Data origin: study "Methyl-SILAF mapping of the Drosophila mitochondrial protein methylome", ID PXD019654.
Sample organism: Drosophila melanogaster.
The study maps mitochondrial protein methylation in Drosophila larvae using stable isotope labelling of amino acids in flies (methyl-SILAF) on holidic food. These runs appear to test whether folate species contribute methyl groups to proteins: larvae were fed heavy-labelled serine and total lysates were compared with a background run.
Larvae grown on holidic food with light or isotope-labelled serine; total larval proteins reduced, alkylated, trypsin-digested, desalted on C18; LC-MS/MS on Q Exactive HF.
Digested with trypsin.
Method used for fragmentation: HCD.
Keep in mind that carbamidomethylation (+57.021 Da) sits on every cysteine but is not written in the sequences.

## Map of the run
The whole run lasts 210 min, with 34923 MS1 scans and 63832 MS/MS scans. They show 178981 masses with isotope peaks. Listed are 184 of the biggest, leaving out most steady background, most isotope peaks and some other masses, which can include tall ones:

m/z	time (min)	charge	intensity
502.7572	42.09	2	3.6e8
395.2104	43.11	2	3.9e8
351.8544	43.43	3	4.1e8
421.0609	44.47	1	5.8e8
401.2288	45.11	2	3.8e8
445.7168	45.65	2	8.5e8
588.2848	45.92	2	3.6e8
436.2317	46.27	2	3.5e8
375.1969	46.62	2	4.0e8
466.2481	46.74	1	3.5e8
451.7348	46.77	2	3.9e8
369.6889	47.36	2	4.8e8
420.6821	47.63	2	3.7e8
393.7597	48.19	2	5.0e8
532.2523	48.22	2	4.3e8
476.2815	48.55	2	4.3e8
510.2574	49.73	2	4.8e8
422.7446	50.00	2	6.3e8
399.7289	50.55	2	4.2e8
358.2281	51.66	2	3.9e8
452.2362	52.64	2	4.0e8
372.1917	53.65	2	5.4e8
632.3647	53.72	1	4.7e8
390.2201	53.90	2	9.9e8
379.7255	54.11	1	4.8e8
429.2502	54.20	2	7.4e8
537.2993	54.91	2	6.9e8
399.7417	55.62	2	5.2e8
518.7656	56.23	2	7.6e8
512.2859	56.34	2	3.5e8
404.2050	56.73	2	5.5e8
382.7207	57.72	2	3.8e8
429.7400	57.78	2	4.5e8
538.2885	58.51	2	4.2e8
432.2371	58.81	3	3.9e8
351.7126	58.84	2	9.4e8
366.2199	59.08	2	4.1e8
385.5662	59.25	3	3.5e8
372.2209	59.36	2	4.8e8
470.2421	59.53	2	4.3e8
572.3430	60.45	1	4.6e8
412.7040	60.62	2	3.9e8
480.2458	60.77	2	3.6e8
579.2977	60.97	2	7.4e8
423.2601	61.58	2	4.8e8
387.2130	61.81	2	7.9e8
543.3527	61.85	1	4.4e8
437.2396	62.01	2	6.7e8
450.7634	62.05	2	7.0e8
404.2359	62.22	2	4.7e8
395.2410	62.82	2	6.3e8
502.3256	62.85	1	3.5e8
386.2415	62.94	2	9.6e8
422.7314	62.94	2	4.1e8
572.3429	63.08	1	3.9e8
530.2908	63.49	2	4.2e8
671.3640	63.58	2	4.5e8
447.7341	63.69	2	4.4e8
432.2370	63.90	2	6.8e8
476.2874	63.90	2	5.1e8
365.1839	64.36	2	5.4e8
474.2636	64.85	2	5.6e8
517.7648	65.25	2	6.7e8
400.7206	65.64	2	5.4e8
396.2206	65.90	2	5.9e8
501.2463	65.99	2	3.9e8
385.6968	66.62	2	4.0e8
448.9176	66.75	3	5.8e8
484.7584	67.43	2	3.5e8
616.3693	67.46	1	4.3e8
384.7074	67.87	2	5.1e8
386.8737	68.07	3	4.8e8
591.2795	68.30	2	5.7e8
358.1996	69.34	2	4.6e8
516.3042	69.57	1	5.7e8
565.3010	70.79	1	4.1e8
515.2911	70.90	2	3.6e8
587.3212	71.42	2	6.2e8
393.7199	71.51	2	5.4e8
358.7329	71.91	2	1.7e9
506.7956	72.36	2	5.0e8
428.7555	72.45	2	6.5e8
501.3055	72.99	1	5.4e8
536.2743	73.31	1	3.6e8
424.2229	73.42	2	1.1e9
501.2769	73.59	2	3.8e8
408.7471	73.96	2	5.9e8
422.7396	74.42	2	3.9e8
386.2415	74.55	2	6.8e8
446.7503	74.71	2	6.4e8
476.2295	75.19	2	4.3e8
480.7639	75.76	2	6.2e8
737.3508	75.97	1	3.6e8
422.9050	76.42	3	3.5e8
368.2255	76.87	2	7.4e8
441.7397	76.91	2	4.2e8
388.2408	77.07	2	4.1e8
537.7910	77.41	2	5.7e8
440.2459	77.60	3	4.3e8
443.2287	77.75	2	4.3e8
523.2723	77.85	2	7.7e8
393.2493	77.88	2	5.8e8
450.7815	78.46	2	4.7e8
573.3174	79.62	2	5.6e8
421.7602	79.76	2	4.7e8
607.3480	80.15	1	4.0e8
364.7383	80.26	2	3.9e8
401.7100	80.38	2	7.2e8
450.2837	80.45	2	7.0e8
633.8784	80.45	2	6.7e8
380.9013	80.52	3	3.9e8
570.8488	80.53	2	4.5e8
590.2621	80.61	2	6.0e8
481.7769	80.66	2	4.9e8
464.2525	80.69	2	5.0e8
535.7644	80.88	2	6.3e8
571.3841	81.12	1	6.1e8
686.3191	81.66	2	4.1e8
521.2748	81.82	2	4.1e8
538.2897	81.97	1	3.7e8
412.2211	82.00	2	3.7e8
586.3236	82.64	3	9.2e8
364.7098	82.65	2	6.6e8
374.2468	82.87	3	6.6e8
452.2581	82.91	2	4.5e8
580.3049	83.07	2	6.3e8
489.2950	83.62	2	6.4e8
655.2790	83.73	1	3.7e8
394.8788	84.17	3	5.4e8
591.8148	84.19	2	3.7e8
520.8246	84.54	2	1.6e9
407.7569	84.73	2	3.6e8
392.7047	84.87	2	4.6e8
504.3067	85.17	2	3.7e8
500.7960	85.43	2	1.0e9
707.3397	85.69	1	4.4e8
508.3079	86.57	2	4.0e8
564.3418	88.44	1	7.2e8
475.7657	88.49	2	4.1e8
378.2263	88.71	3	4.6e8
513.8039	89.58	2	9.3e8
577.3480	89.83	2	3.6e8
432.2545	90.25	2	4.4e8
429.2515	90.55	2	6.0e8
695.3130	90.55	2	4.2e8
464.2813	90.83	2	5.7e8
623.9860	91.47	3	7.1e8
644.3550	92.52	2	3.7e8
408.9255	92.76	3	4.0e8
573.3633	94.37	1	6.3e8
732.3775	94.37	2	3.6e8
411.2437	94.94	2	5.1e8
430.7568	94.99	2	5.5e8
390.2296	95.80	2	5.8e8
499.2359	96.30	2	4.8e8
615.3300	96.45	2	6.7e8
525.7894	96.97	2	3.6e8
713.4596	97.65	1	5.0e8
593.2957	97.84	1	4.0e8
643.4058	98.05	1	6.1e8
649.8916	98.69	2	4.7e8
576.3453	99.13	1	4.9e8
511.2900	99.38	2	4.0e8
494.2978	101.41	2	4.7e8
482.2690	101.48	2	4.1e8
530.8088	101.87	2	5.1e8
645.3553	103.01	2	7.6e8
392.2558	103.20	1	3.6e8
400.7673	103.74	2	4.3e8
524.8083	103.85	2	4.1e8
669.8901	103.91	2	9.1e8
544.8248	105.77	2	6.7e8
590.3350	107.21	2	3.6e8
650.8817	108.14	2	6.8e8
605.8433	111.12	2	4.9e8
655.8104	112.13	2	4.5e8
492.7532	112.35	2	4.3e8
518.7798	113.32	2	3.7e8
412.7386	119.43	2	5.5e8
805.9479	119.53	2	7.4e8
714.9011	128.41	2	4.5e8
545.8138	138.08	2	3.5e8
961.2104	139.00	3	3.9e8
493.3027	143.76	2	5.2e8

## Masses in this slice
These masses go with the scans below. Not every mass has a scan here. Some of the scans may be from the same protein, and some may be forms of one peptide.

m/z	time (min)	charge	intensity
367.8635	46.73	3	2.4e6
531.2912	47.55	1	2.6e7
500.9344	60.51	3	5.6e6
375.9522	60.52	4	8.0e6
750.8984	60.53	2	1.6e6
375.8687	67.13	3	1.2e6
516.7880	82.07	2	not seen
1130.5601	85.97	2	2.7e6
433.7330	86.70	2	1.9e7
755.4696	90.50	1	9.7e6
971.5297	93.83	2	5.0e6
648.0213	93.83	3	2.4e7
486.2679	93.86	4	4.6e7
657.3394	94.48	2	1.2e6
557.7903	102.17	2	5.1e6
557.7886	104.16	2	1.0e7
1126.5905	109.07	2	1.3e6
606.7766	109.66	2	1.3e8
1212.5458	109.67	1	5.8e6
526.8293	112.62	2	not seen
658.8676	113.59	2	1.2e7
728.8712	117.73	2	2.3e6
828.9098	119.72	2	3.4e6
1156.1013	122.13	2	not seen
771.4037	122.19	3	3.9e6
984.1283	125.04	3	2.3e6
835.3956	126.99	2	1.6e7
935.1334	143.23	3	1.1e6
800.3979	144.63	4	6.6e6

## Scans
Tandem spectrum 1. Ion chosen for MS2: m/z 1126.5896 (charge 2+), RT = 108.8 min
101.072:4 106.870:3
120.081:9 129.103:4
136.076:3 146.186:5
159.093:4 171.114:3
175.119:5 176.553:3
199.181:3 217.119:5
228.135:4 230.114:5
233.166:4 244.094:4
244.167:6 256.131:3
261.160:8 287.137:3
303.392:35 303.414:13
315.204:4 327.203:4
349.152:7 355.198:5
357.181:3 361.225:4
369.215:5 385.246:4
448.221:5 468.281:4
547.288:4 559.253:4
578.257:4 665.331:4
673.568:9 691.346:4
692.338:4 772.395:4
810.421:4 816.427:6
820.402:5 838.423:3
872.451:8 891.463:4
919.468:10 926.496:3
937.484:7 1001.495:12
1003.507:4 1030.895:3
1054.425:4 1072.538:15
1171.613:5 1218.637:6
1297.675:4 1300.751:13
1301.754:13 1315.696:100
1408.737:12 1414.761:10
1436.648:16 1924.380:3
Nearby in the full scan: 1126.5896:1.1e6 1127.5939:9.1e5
Peptide candidates:
1) LFTQGYQVPPGATYTAIEAPK [strong]
From: Complex I-49kD (ND-49, Q9V4E0)
Ions assigned:
immonium Q	101.072
immonium F	120.081
y1-H2O	129.103
immonium Y	136.076
int(GAT)	230.114
a2	233.166
y2	244.167
b2	261.160
int(TQG)	287.137
y3	315.204
int(QGY)	349.152
int(GYQV)	448.221
b5	547.288
b6-H2O	692.338
a7	810.421
b7-H2O	820.402
b7	838.423
b8-H2O	919.468
b8	937.484
y12	1218.637
y13-H2O	1297.675
y13	1315.696
y14	1414.761

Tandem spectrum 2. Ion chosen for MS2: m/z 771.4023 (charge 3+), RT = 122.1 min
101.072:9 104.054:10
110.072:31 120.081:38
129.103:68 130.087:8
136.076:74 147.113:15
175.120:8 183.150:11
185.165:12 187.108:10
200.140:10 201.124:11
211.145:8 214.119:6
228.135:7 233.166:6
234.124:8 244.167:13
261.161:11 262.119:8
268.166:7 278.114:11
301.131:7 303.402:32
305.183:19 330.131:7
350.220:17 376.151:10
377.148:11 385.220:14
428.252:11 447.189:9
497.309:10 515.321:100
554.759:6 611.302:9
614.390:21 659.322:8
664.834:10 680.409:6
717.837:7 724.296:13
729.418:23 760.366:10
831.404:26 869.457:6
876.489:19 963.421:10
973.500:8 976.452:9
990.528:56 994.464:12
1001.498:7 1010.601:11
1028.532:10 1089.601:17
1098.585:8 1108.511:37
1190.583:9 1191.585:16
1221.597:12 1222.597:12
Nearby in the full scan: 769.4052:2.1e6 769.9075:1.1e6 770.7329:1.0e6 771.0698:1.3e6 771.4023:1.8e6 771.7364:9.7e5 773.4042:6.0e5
Peptide candidates:
1) KQQPYDAYNLVNFDVPIGTK via the M+2 peak [very strong]
From: Complex I-49kD (ND-49, Q9V4E0)
Ions assigned:
immonium Q	101.072
immonium F	120.081
y1-H2O	129.103
y1-NH3	130.087
immonium Y	136.076
y1	147.113
int(PI-CO)	183.150
int(NL-CO)	200.140
y4-NH3++	201.124
int(PI)	211.145
int(VN)	214.119
int(NL)	228.135
int(NF-CO)	234.124
int(NF)	262.119
int(PIG)	268.166
int(YN)	278.114
y3	305.183
int(PYD)	376.151
int(NFD)	377.148
b3	385.220
int(PYDA)	447.189
y5-H2O	497.309
y5	515.321
b9++	554.759
b10++	611.302
y6	614.390
int(PYDAYN)	724.296
y7	729.418
b6	760.366
b7	831.404
y8	876.489
y9-NH3	973.500
b8-H2O	976.452
y9	990.528
b8	994.464
y10	1089.601
b9	1108.511
b10	1221.597
b10 M+1	1222.597

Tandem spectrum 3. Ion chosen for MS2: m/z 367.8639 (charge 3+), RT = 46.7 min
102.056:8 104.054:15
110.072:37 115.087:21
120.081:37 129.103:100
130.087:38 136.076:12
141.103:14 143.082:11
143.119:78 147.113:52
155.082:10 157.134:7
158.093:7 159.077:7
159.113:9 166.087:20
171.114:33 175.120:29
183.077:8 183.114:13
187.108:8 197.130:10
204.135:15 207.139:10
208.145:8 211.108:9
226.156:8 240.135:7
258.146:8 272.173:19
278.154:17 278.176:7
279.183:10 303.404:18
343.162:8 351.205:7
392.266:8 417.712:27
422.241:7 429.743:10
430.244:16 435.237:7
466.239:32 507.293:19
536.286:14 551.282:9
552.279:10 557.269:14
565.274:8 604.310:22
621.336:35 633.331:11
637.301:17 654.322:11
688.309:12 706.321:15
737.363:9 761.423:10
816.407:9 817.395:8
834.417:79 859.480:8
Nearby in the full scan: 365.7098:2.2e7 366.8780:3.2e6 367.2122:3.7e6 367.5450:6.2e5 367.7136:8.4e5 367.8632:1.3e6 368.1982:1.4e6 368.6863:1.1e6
Peptide candidates:
1) VAPPSRSEMK [strong]
From: Complex I-49kD (ND-49, Q9V4E0)
Ions assigned:
immonium E	102.056
immonium M	104.054
y1-H2O	129.103
y1-NH3	130.087
a2	143.119
y1	147.113
b2	171.114
y2	278.154
y7++	417.712
y8++	466.239
int(PSRSE)	557.269
int(PPSRSE)	654.322
int(PSRSEM)	688.309
y6	737.363
y7-H2O	816.407
y7-NH3	817.395
y7	834.417

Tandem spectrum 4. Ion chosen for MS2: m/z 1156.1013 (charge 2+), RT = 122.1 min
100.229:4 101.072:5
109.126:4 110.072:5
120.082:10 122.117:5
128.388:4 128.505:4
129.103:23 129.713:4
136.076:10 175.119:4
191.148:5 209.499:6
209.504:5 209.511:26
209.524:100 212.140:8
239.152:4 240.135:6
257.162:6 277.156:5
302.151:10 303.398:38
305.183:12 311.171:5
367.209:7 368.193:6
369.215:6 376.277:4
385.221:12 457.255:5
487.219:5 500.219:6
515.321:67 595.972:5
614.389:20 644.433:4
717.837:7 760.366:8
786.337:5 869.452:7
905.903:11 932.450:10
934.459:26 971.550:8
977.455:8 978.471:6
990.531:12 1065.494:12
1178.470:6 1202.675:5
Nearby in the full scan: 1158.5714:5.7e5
Peptide candidates:
1) KQQPYDAYNLVNFDVPIGTK via the M+1 peak [strong]
From: Complex I-49kD (ND-49, Q9V4E0)
Ions assigned:
immonium Q	101.072
immonium F	120.082
y1-H2O	129.103
immonium Y	136.076
b2-H2O	239.152
b2-NH3	240.135
b2	257.162
y3	305.183
b3-H2O	367.209
b3-NH3	368.193
int(PIGT)	369.215
b3	385.221
y5	515.321
y6	614.389
b6	760.366
y9	990.531
y11	1202.675

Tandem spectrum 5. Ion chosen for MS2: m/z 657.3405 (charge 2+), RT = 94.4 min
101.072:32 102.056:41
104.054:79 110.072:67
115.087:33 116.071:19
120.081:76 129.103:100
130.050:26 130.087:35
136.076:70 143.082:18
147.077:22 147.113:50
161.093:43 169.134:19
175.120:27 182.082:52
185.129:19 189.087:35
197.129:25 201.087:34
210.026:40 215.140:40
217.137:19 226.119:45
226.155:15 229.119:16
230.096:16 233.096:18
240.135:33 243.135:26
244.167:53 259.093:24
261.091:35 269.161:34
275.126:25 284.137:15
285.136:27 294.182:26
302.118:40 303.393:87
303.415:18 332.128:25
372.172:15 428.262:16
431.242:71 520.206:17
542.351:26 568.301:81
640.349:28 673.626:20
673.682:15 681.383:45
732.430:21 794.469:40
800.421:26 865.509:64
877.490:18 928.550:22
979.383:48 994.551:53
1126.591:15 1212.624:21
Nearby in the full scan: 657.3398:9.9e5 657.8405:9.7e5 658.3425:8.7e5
Peptide candidates:
1) TSMEALIHHFK [very strong]
From: Complex I-49kD (ND-49, Q9V4E0)
Ions assigned:
immonium E	102.056
immonium M	104.054
immonium H	110.072
immonium F	120.081
y1-H2O	129.103
y1-NH3	130.087
y1	147.113
a2	161.093
b2	189.087
y2	294.182
b3-H2O	302.118
int(MEA)	332.128
y3	431.242
b5	520.206
y4	568.301
y5	681.383
y6	794.469
y7	865.509
y8	994.551
y10	1212.624

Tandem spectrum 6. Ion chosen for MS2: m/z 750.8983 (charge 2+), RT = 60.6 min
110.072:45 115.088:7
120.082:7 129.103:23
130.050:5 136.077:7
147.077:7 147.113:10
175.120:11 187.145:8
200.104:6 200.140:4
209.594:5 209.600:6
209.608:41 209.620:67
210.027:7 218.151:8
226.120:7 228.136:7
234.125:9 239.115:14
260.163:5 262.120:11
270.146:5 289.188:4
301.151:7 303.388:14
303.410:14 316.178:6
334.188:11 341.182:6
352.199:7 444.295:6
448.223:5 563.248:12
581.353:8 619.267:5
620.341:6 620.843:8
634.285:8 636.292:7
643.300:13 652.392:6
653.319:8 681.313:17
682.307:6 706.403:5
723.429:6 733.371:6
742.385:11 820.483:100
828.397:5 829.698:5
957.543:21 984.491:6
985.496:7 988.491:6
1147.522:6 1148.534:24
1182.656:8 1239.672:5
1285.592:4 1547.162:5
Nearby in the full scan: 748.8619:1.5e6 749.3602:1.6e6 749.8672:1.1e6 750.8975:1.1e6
Peptide candidates:
1) NFGPQHPAAHGVLR [very strong]
From: Complex I-49kD (ND-49, Q9V4E0)
Ions assigned:
immonium H	110.072
immonium F	120.082
y1	175.120
a2	234.125
b2	262.120
y4	444.295
y5	581.353
y12++	620.341
y12++ M+1	620.843
y6	652.392
a6	653.319
b6	681.313
y7-NH3	706.403
y7	723.429
precursor-NH3++	742.385
y8	820.483
y9	957.543
y11	1182.656
y12	1239.672

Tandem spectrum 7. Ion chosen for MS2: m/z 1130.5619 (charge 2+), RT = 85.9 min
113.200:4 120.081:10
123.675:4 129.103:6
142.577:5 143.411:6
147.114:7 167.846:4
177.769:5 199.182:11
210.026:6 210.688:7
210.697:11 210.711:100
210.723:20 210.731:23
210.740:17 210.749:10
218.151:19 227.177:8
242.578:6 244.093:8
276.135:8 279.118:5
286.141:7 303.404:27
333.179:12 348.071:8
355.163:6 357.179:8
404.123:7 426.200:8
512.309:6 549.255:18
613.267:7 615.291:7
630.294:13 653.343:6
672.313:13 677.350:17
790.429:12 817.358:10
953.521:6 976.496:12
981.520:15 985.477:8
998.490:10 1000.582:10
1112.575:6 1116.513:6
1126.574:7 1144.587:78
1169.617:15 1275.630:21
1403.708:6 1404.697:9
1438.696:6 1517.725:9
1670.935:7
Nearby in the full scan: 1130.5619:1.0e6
Peptide candidates:
1) IIDQCLNQMPAGEIKTDDAK [strong]
From: Complex I-49kD (ND-49, Q9V4E0)
Ions assigned:
y1-H2O	129.103
y1	147.114
a2	199.182
y2	218.151
b2	227.177
y3	333.179
int(PAGE)	355.163
int(IDQ)	357.179
int(DQC)	404.123
y5	549.255
b5-NH3	613.267
b5	630.294
y6	677.350
y7	790.429
y9	976.496
b8	985.477
b9	1116.513
y11-H2O	1126.574
y11	1144.587
y12	1275.630
y13	1403.708
y14	1517.725

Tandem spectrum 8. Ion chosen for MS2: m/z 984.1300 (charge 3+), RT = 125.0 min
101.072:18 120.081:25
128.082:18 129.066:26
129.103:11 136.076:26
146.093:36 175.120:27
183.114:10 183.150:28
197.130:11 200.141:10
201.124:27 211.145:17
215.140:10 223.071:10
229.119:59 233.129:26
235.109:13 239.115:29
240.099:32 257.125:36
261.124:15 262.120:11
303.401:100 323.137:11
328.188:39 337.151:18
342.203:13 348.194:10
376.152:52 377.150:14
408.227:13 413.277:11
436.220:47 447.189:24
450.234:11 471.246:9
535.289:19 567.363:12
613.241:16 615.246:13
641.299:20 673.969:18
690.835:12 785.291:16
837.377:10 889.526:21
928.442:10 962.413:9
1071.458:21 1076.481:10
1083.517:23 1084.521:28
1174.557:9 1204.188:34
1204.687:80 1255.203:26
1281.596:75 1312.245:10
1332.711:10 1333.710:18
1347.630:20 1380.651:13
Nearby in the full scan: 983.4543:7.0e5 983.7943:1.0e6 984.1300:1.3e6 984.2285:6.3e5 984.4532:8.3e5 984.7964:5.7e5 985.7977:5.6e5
Peptide candidates:
1) QQPYDAYNLVNFDVPIGTKGDCYDR via the M+2 peak [strong]
From: Complex I-49kD (ND-49, Q9V4E0)
Ions assigned:
a1	101.072
immonium F	120.081
immonium Y	136.076
y1	175.120
b2-H2O	239.115
b2-NH3	240.099
b2	257.125
b3-NH3	337.151
int(PYD)	376.152
int(NFD)	377.150
int(PYDA)	447.189
y4	613.241
b5-NH3	615.246
y11++	641.299
y12++	690.835
y6	785.291
y16++	928.442
b8-H2O	962.413
y9	1071.458
b9-NH3	1076.481
b10-H2O	1174.557
y11	1281.596
y12	1380.651

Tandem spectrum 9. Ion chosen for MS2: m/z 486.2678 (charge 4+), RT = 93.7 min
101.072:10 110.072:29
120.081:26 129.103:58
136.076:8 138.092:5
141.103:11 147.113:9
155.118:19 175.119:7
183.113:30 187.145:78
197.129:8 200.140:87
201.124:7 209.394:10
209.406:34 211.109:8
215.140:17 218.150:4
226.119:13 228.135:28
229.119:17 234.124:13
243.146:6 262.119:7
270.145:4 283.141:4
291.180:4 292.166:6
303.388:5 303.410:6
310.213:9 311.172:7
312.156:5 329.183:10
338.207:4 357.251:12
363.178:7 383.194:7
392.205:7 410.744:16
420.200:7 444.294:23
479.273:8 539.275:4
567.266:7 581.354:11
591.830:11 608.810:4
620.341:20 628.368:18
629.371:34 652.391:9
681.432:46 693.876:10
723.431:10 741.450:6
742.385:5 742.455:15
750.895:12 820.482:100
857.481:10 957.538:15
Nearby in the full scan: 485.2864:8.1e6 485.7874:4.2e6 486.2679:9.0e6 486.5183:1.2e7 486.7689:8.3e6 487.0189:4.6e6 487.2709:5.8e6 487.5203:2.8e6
Compared with scan 6, this peptide measures about 441.26 Da heavier. Recurring here: scan 6's y1, y4, y5, y6, y7, y8, y9 and y12++.
Peptide candidates:
1) NLTLNFGPQHPAAHGVLR [very strong]
From: Complex I-49kD (ND-49, Q9V4E0)
Ions assigned:
immonium Q	101.072
immonium H	110.072
immonium F	120.081
y1	175.119
int(LT-CO)	187.145
int(LT-H2O)	197.129
a2	200.140
b2-NH3	211.109
int(LT)	215.140
int(PQ)	226.119
b2	228.135
int(NF-CO)	234.124
int(NF)	262.119
int(GPQ)	283.141
y5++	291.180
b3-H2O	311.172
b3-NH3	312.156
b3	329.183
int(PQH)	363.178
y8++	410.744
int(GPQH)	420.200
y4	444.294
y9++	479.273
y5	581.354
y11++	591.830
y12++	620.341
y6	652.391
y13++	693.876
y7	723.431
b7-H2O	742.385
y14++	750.895
y8	820.482
y9	957.538

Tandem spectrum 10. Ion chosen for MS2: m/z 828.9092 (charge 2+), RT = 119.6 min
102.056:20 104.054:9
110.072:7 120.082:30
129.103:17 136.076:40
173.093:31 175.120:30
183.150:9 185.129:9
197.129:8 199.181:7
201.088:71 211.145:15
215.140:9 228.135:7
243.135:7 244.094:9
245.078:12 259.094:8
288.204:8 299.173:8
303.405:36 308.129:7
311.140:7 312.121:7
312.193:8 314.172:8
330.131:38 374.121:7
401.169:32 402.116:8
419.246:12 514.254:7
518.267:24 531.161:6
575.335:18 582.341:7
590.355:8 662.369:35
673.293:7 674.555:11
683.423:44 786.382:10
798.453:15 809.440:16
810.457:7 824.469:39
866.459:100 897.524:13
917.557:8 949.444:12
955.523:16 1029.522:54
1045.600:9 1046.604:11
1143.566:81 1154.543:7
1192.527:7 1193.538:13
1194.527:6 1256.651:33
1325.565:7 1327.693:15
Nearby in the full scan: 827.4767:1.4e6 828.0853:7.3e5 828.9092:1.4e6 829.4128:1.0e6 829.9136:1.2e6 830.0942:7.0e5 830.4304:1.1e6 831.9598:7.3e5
Peptide candidates:
1) AEEALNYGFSGVMLR [very strong]
From: Complex I-49kD (ND-49, Q9V4E0)
Ions assigned:
immonium E	102.056
immonium M	104.054
immonium F	120.082
immonium Y	136.076
a2	173.093
y1	175.120
int(AL)	185.129
b2	201.088
int(LN)	228.135
int(EE)	259.094
y2	288.204
int(ALN)	299.173
b3-H2O	312.121
int(EAL)	314.172
b3	330.131
b4	401.169
y3	419.246
b5	514.254
y5	575.335
y6	662.369
y7	809.440
y8	866.459
y9	1029.522
y10	1143.566
y11	1256.651
y12	1327.693

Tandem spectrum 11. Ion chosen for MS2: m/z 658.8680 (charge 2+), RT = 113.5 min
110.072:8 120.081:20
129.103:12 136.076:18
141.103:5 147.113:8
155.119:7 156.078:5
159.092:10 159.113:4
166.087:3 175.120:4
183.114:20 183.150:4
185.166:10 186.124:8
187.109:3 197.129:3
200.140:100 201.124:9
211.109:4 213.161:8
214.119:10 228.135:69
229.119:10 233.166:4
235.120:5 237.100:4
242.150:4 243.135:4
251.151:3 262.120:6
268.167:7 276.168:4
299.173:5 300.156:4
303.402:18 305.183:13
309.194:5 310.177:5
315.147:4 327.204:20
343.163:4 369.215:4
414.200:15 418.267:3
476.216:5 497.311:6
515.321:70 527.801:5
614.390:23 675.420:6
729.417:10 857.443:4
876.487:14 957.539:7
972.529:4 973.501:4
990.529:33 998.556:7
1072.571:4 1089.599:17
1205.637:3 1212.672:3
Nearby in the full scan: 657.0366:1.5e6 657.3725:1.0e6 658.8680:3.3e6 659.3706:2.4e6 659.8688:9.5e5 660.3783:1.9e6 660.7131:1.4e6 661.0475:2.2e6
Peptide candidates:
1) NLVNFDVPIGTK [very strong]
From: Complex I-49kD (ND-49, Q9V4E0)
Ions assigned:
immonium F	120.081
y1-H2O	129.103
y1	147.113
int(LV-CO)	185.166
int(VN-CO)	186.124
int(VP)	197.129
a2	200.140
b2-NH3	211.109
int(LV)	213.161
int(VN)	214.119
b2	228.135
int(NF)	262.120
int(PIG)	268.167
y3	305.183
b3-H2O	309.194
b3-NH3	310.177
b3	327.204
int(PIGT)	369.215
y4	418.267
int(VNFD)	476.216
y5-H2O	497.311
y5	515.321
y6	614.390
y7	729.417
y8	876.487
y9-NH3	973.501
y9	990.529
y10-NH3	1072.571
y10	1089.599

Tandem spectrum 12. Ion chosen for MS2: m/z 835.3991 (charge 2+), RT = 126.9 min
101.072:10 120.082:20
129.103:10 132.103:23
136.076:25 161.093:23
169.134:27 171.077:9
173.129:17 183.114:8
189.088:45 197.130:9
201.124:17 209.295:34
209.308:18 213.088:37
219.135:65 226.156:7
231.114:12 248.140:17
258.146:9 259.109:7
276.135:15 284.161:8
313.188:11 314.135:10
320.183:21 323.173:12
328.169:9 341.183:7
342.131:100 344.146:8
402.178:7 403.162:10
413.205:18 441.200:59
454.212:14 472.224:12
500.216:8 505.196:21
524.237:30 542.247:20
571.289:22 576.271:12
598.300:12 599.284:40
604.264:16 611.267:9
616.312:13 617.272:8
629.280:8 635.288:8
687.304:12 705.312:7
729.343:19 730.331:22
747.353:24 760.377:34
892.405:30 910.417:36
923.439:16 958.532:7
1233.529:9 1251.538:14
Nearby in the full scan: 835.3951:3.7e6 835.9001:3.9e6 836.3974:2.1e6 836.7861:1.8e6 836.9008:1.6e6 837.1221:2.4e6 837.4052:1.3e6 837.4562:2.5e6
Peptide candidates:
1) QFSGPVMYPDEVTSL [very strong]
From: Complex I-49kD (ND-49, Q9V4E0)
Ions assigned:
a1	101.072
immonium F	120.082
y1	132.103
immonium Y	136.076
int(TS-CO)	161.093
int(PV-CO)	169.134
int(TS-H2O)	171.077
int(TS)	189.088
int(PV)	197.130
y2-H2O	201.124
int(PD)	213.088
y2	219.135
a2	248.140
b2-NH3	259.109
b2	276.135
y3	320.183
int(PVM)	328.169
int(SGPV)	341.183
int(PDE)	342.131
int(DEV)	344.146
b4-H2O	402.178
b4-NH3	403.162
int(PDEV)	441.200
b5-NH3	500.216
int(YPDE)	505.196
int(PDEVT)	542.247
b6-H2O	598.300
b6-NH3	599.284
b6	616.312
int(PDEVTS)	629.280
b7-H2O	729.343
b7-NH3	730.331
b7	747.353
y7	760.377
b8-H2O	892.405
b8	910.417
y8	923.439
b11-H2O	1233.529
b11	1251.538

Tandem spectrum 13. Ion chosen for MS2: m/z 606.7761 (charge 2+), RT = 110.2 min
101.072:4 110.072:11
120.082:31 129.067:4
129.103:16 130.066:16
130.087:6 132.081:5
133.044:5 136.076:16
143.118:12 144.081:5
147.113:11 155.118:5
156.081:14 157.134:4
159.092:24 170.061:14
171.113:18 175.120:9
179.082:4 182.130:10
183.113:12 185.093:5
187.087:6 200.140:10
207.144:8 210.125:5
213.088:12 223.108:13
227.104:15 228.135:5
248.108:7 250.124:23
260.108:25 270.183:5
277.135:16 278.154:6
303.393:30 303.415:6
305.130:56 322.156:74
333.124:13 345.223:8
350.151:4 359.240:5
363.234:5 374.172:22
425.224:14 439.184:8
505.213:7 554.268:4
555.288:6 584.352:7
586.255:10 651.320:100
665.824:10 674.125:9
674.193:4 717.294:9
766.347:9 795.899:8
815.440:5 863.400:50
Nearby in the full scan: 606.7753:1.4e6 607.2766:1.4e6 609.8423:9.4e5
Peptide candidates:
1) WYPDPEFMK [very strong]
From: Complex I-49kD (ND-49, Q9V4E0)
Ions assigned:
immonium F	120.082
y1-H2O	129.103
y1-NH3	130.087
immonium Y	136.076
y1	147.113
immonium W	159.092
y2	278.154
a2	322.156
b2	350.151
int(PEF)	374.172
y3	425.224
int(PDPE)	439.184
int(PEFM)	505.213
y4	554.268
int(PDPEF)	586.255
y5	651.320
int(PDPEFM)	717.294
y6	766.347
y7	863.400

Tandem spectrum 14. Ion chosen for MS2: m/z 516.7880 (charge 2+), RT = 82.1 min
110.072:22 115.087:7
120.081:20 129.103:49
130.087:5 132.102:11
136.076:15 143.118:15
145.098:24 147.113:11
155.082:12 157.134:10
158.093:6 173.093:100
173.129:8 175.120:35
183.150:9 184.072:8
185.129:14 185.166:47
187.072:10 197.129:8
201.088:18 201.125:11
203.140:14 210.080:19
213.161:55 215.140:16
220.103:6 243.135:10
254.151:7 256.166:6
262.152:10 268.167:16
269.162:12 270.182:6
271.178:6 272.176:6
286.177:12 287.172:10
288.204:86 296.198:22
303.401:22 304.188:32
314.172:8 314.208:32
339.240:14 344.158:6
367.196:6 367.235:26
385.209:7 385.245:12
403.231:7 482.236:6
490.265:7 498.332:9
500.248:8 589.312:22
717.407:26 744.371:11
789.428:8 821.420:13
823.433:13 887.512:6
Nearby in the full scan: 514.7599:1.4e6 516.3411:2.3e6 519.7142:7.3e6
Peptide candidates:
1) GSGIKWDLR via the M+1 peak [very strong]
From: Complex I-49kD (ND-49, Q9V4E0)
Ions assigned:
y1-NH3	158.093
y1	175.120
b3-H2O	184.072
y2-NH3	271.178
y2	288.204
y3	403.231
y4	589.312
y5	717.407
b7	744.371
y7	887.512

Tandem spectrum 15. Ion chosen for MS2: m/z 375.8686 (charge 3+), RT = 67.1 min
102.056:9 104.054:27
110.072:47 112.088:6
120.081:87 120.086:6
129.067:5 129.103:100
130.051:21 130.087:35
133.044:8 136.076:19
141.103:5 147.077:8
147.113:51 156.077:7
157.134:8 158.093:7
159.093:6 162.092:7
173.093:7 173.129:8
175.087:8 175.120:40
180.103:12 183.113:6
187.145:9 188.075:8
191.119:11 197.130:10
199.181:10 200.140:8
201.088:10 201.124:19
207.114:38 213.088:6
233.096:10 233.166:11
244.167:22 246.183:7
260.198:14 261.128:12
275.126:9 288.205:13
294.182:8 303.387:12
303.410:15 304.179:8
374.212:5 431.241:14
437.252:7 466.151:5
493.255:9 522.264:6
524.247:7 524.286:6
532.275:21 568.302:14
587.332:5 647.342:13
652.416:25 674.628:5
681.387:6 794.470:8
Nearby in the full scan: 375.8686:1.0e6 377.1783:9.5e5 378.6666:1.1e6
Against scan 5, this peptide measures about 188.08 Da lighter. Recurring here: scan 5's y1, y2, y3, y4, y5 and y6.
Peptide candidates:
1) MEALIHHFK [very strong]
From: Complex I-49kD (ND-49, Q9V4E0)
Ions assigned:
immonium E	102.056
immonium M	104.054
immonium H	110.072
immonium F	120.081
y1-H2O	129.103
y1-NH3	130.087
y1	147.113
a2	233.096
y2	294.182
y3	431.241
y4	568.302
y5	681.387
y6	794.470

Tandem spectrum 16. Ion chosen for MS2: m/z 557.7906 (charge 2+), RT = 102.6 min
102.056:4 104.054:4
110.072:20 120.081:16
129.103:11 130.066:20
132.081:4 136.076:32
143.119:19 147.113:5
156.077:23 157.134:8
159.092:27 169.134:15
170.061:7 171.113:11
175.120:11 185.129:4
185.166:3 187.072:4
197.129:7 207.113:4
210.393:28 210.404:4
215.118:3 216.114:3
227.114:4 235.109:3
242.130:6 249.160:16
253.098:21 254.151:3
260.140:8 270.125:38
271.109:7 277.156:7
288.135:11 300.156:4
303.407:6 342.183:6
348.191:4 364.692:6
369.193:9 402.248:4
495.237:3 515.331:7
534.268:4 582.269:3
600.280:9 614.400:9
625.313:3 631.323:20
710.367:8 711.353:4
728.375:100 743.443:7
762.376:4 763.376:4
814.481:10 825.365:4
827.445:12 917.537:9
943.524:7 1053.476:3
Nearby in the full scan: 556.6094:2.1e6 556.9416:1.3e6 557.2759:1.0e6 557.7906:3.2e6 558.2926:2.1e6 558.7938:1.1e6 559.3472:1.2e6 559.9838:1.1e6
Peptide candidates:
1) WTVPPWNSK [very strong]
From: Complex I-49kD (ND-49, Q9V4E0)
Ions assigned:
y1-H2O	129.103
y1	147.113
immonium W	159.092
a2	260.140
b2-H2O	270.125
b2	288.135
y3	348.191
y6++	364.692
b3-H2O	369.193
int(PPWN)	495.237
y4	534.268
int(PPWNS)	582.269
y5	631.323
y6-H2O	710.367
y6-NH3	711.353
y6	728.375
y7	827.445

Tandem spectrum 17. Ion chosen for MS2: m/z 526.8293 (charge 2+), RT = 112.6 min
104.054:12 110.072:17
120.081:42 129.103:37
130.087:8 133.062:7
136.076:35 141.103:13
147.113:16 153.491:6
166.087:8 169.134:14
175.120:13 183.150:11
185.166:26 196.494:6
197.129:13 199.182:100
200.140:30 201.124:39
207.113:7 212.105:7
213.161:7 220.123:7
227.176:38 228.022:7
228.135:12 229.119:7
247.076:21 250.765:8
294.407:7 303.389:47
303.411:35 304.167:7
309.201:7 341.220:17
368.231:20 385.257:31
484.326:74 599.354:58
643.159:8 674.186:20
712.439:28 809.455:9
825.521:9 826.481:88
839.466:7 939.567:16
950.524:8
Peptide candidates:
1) LLNIDVPLR [very strong]
From: Complex I-49kD (ND-49, Q9V4E0)
Ions assigned:
int(VP-CO)	169.134
y1	175.120
int(VP)	197.129
a2	199.182
int(LN-CO)	200.140
int(ID-CO)	201.124
b2	227.176
int(LN)	228.135
int(ID)	229.119
b3	341.220
y3-NH3	368.231
y3	385.257
y4	484.326
y5	599.354
y6	712.439
y7-NH3	809.455
y7	826.481
y8	939.567

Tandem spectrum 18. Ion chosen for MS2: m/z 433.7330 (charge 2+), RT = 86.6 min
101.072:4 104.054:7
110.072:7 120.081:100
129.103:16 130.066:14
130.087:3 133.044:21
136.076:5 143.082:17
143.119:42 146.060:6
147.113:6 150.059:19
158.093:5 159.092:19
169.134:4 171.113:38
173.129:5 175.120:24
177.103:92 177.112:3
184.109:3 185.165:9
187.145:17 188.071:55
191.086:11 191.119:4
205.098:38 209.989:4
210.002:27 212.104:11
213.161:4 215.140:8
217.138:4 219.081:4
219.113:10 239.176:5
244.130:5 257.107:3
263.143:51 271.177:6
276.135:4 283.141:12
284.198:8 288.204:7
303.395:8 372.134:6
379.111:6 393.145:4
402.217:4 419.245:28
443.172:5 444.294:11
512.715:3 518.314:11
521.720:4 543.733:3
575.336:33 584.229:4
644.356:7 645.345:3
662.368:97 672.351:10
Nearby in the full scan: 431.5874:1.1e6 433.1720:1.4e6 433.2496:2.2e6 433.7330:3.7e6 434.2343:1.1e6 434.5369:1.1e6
Relative to scan 10, this peptide measures about 790.35 Da lighter. The peaks in common include that scan's y1, y2, y3, y5 and y6.
Peptide candidates:
1) GFSGVMLR [very strong]
From: Complex I-49kD (ND-49, Q9V4E0)
Ions assigned:
immonium M	104.054
immonium F	120.081
y1-NH3	158.093
y1	175.120
a2	177.103
b2	205.098
int(SGV)	244.130
y2-NH3	271.177
y2	288.204
y3-NH3	402.217
y3	419.245
y4	518.314
y5	575.336
y6-H2O	644.356
y6-NH3	645.345
y6	662.368

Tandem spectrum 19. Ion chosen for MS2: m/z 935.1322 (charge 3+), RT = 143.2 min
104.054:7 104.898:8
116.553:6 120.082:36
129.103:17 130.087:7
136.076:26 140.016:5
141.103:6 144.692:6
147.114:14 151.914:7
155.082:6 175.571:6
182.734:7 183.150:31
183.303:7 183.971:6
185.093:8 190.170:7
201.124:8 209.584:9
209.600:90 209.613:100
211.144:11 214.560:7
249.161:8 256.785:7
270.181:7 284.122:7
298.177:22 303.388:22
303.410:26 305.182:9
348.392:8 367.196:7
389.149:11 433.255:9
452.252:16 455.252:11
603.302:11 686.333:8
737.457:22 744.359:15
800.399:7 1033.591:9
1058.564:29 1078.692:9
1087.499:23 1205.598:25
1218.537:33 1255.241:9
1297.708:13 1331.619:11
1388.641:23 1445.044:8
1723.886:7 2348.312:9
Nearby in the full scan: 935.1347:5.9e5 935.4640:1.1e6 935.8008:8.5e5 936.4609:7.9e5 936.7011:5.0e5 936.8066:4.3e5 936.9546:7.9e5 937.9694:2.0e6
Peptide candidates:
1) YIRPGGVSLDM(+15.99)PLGLMDDIYEFASK [strong]
From: Complex I-49kD (ND-49, Q9V4E0)
Ions assigned:
immonium M	104.054
immonium F	120.082
y1-H2O	129.103
y1-NH3	130.087
immonium Y	136.076
y1	147.114
a2	249.161
y3	305.182
b3	433.255
y4	452.252
b11++	603.302
y6	744.359
b10	1058.564
y9	1087.499
b11	1205.598
y10	1218.537
y11	1331.619
y12	1388.641

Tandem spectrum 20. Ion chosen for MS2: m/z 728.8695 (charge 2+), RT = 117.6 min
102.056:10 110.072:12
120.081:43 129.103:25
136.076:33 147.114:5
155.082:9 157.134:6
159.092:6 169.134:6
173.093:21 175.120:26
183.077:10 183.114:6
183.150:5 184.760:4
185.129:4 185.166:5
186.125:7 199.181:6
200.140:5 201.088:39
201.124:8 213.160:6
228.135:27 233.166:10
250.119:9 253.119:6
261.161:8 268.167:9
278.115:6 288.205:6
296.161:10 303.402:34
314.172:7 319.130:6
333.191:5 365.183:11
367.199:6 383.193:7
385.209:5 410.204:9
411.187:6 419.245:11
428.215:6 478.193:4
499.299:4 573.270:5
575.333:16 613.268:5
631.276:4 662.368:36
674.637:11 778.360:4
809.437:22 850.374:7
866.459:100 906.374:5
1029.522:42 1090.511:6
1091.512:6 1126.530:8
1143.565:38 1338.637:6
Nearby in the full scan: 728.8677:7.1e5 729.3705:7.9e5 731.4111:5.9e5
Relative to scan 10, this peptide measures about 200.08 Da lighter. Recurring here: scan 10's y2, y3, y5, y6, y7, y8, y9 and y10. Shifted by that mass: scan 10's b4 to 201.088 (b2 here), b5 to 314.172 (b3 here).
Peptide candidates:
1) EALNYGFSGVMLR [very strong]
From: Complex I-49kD (ND-49, Q9V4E0)
Ions assigned:
a1	102.056
immonium F	120.081
immonium Y	136.076
int(AL-CO)	157.134
a2	173.093
y1	175.120
b2-H2O	183.077
int(AL)	185.129
int(LN-CO)	200.140
b2	201.088
int(LN)	228.135
int(NY-CO)	250.119
int(NY)	278.115
y2	288.205
b3-H2O	296.161
b3	314.172
b4-H2O	410.204
b4-NH3	411.187
y3	419.245
b4	428.215
b5-H2O	573.270
y5	575.333
b6-NH3	631.276
y6	662.368
y7	809.437
y8	866.459
y9	1029.522
y10-NH3	1126.530
y10	1143.565

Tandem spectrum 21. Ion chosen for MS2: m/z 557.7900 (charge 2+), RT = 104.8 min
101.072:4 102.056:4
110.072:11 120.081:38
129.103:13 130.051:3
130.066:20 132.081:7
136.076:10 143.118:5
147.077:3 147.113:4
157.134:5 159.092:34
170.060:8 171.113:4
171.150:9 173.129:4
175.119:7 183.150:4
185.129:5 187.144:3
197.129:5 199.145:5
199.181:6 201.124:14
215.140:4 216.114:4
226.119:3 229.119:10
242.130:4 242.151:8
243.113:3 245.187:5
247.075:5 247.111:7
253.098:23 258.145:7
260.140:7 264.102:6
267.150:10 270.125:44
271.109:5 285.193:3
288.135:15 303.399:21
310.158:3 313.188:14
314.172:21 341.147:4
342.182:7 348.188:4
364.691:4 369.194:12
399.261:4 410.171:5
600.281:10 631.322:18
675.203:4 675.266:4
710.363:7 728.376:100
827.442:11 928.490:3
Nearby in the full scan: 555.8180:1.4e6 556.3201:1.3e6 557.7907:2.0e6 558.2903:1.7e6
The same precursor as scan 16, but 2 min later. The peaks in common include that scan's b2, y1, y3, y5, y6, y6++ and y7.
Peptide candidates:
1) WTVPPWNSK [very strong]
From: Complex I-49kD (ND-49, Q9V4E0)
Ions assigned:
y1-H2O	129.103
y1	147.113
immonium W	159.092
a2	260.140
b2-H2O	270.125
b2	288.135
y3	348.188
y6++	364.691
b3-H2O	369.194
y5	631.322
y6-H2O	710.363
y6	728.376
y7	827.442
y8	928.490

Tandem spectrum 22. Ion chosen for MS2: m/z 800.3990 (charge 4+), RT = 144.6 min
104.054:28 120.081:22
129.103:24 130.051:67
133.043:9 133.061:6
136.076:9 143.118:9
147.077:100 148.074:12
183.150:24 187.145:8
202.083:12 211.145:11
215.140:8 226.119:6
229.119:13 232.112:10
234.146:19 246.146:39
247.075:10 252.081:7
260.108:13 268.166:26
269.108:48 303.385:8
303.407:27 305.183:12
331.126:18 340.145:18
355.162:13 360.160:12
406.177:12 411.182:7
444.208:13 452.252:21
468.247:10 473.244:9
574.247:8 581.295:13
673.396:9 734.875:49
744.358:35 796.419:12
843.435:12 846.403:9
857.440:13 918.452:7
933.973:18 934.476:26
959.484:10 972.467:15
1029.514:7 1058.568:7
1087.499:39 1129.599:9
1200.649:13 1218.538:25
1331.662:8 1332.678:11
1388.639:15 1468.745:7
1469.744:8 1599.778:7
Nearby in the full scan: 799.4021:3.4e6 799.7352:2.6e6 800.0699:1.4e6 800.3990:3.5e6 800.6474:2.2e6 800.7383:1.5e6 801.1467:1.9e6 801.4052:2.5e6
Peptide candidates:
1) MHAAYIRPGGVSLDMPLGLMDDIYEFASK via the M+1 peak [very strong]
From: Complex I-49kD (ND-49, Q9V4E0)
Ions assigned:
immonium M	104.054
immonium F	120.081
y1-H2O	129.103
immonium Y	136.076
y2	234.146
int(PLG)	268.166
b2	269.108
y3	305.183
b3	340.145
int(LDM)	360.160
b4	411.182
y4	452.252
b5	574.247
y5	581.295
b14++	734.875
y6	744.358
b7	843.435
y7	857.440
b18++	933.973
b18++ M+1	934.476
y8	972.467
y9	1087.499
y10	1218.538
y12	1388.639
b14	1468.745
b14 M+1	1469.744
b15	1599.778

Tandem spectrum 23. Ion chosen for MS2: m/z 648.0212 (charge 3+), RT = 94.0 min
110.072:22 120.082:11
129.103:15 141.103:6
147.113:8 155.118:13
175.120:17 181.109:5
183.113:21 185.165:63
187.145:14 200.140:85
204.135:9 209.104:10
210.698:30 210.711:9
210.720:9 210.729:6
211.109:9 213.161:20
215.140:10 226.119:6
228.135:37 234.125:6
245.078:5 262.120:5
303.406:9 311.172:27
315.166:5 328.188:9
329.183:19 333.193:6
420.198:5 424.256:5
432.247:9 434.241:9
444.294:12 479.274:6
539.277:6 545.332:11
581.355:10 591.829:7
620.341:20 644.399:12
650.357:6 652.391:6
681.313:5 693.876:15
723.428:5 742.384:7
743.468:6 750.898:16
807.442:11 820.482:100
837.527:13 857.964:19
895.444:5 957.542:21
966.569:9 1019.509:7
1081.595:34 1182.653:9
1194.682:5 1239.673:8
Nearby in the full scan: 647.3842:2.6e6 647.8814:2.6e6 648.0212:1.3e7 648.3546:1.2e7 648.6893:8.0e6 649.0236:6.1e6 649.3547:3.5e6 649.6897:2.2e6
Same neutral mass as scan 9, at another charge and at about the same time. Recurring here: scan 9's y7, y8, y9, y9++, y11++, y12++, y13++ and y14++.
Peptide candidates:
1) NLTLNFGPQHPAAHGVLR [very strong]
From: Complex I-49kD (ND-49, Q9V4E0)
Ions assigned:
immonium H	110.072
immonium F	120.082
y1	175.120
int(AH-CO)	181.109
int(VL-CO)	185.165
int(LT-CO)	187.145
a2	200.140
int(AH)	209.104
b2-NH3	211.109
int(VL)	213.161
int(LT)	215.140
int(PQ)	226.119
b2	228.135
int(NF-CO)	234.125
int(NF)	262.120
b3-H2O	311.172
b3	329.183
int(GPQH)	420.198
b4-H2O	424.256
y4	444.294
y9++	479.274
y5	581.355
y11++	591.829
y12++	620.341
y6	652.391
y13++	693.876
y7	723.428
b7-H2O	742.384
y14++	750.898
y15++	807.442
y8	820.482
y16++	857.964
y9	957.542
y11	1182.653
y12	1239.673

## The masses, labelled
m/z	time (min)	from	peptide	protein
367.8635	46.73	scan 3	VAPPSRSEMK	ND-49
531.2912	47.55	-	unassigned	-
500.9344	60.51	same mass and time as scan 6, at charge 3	NFGPQHPAAHGVLR	ND-49
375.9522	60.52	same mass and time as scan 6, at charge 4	NFGPQHPAAHGVLR	ND-49
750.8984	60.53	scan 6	NFGPQHPAAHGVLR	ND-49
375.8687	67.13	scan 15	MEALIHHFK	ND-49
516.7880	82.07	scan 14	GSGIKWDLR via the M+1 peak	ND-49
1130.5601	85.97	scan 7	IIDQCLNQMPAGEIKTDDAK	ND-49
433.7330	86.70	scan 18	GFSGVMLR	ND-49
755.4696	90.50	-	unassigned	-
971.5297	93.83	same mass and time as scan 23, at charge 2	NLTLNFGPQHPAAHGVLR	ND-49
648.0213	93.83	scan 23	NLTLNFGPQHPAAHGVLR	ND-49
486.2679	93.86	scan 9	NLTLNFGPQHPAAHGVLR	ND-49
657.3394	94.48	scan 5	TSMEALIHHFK	ND-49
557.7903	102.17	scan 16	WTVPPWNSK	ND-49
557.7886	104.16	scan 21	WTVPPWNSK	ND-49
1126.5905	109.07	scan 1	LFTQGYQVPPGATYTAIEAPK	ND-49
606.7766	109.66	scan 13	WYPDPEFMK	ND-49
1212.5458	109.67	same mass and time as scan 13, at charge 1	WYPDPEFMK	ND-49
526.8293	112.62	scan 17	LLNIDVPLR	ND-49
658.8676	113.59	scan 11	NLVNFDVPIGTK	ND-49
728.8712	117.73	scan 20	EALNYGFSGVMLR	ND-49
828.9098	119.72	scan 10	AEEALNYGFSGVMLR	ND-49
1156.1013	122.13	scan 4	KQQPYDAYNLVNFDVPIGTK via the M+1 peak	ND-49
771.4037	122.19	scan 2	KQQPYDAYNLVNFDVPIGTK via the M+2 peak	ND-49
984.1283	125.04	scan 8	QQPYDAYNLVNFDVPIGTKGDCYDR via the M+2 peak	ND-49
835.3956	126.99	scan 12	QFSGPVMYPDEVTSL	ND-49
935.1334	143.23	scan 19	YIRPGGVSLDM(+15.99)PLGLMDDIYEFASK	ND-49
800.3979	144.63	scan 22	MHAAYIRPGGVSLDMPLGLMDDIYEFASK via the M+1 peak	ND-49

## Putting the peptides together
- Scans 1, 2, 3, 4, 5, 6, 7, 8, 9, 10, 11, 12, 13, 14, 15, 16, 17, 18, 19, 20, 21, 22 and 23: 20 peptides of Complex I-49kD (ND-49, Q9V4E0). These scans cover residues 42-74, 84-101, 163-171, 227-255, 285-334 and 348-409 of its 468 residues.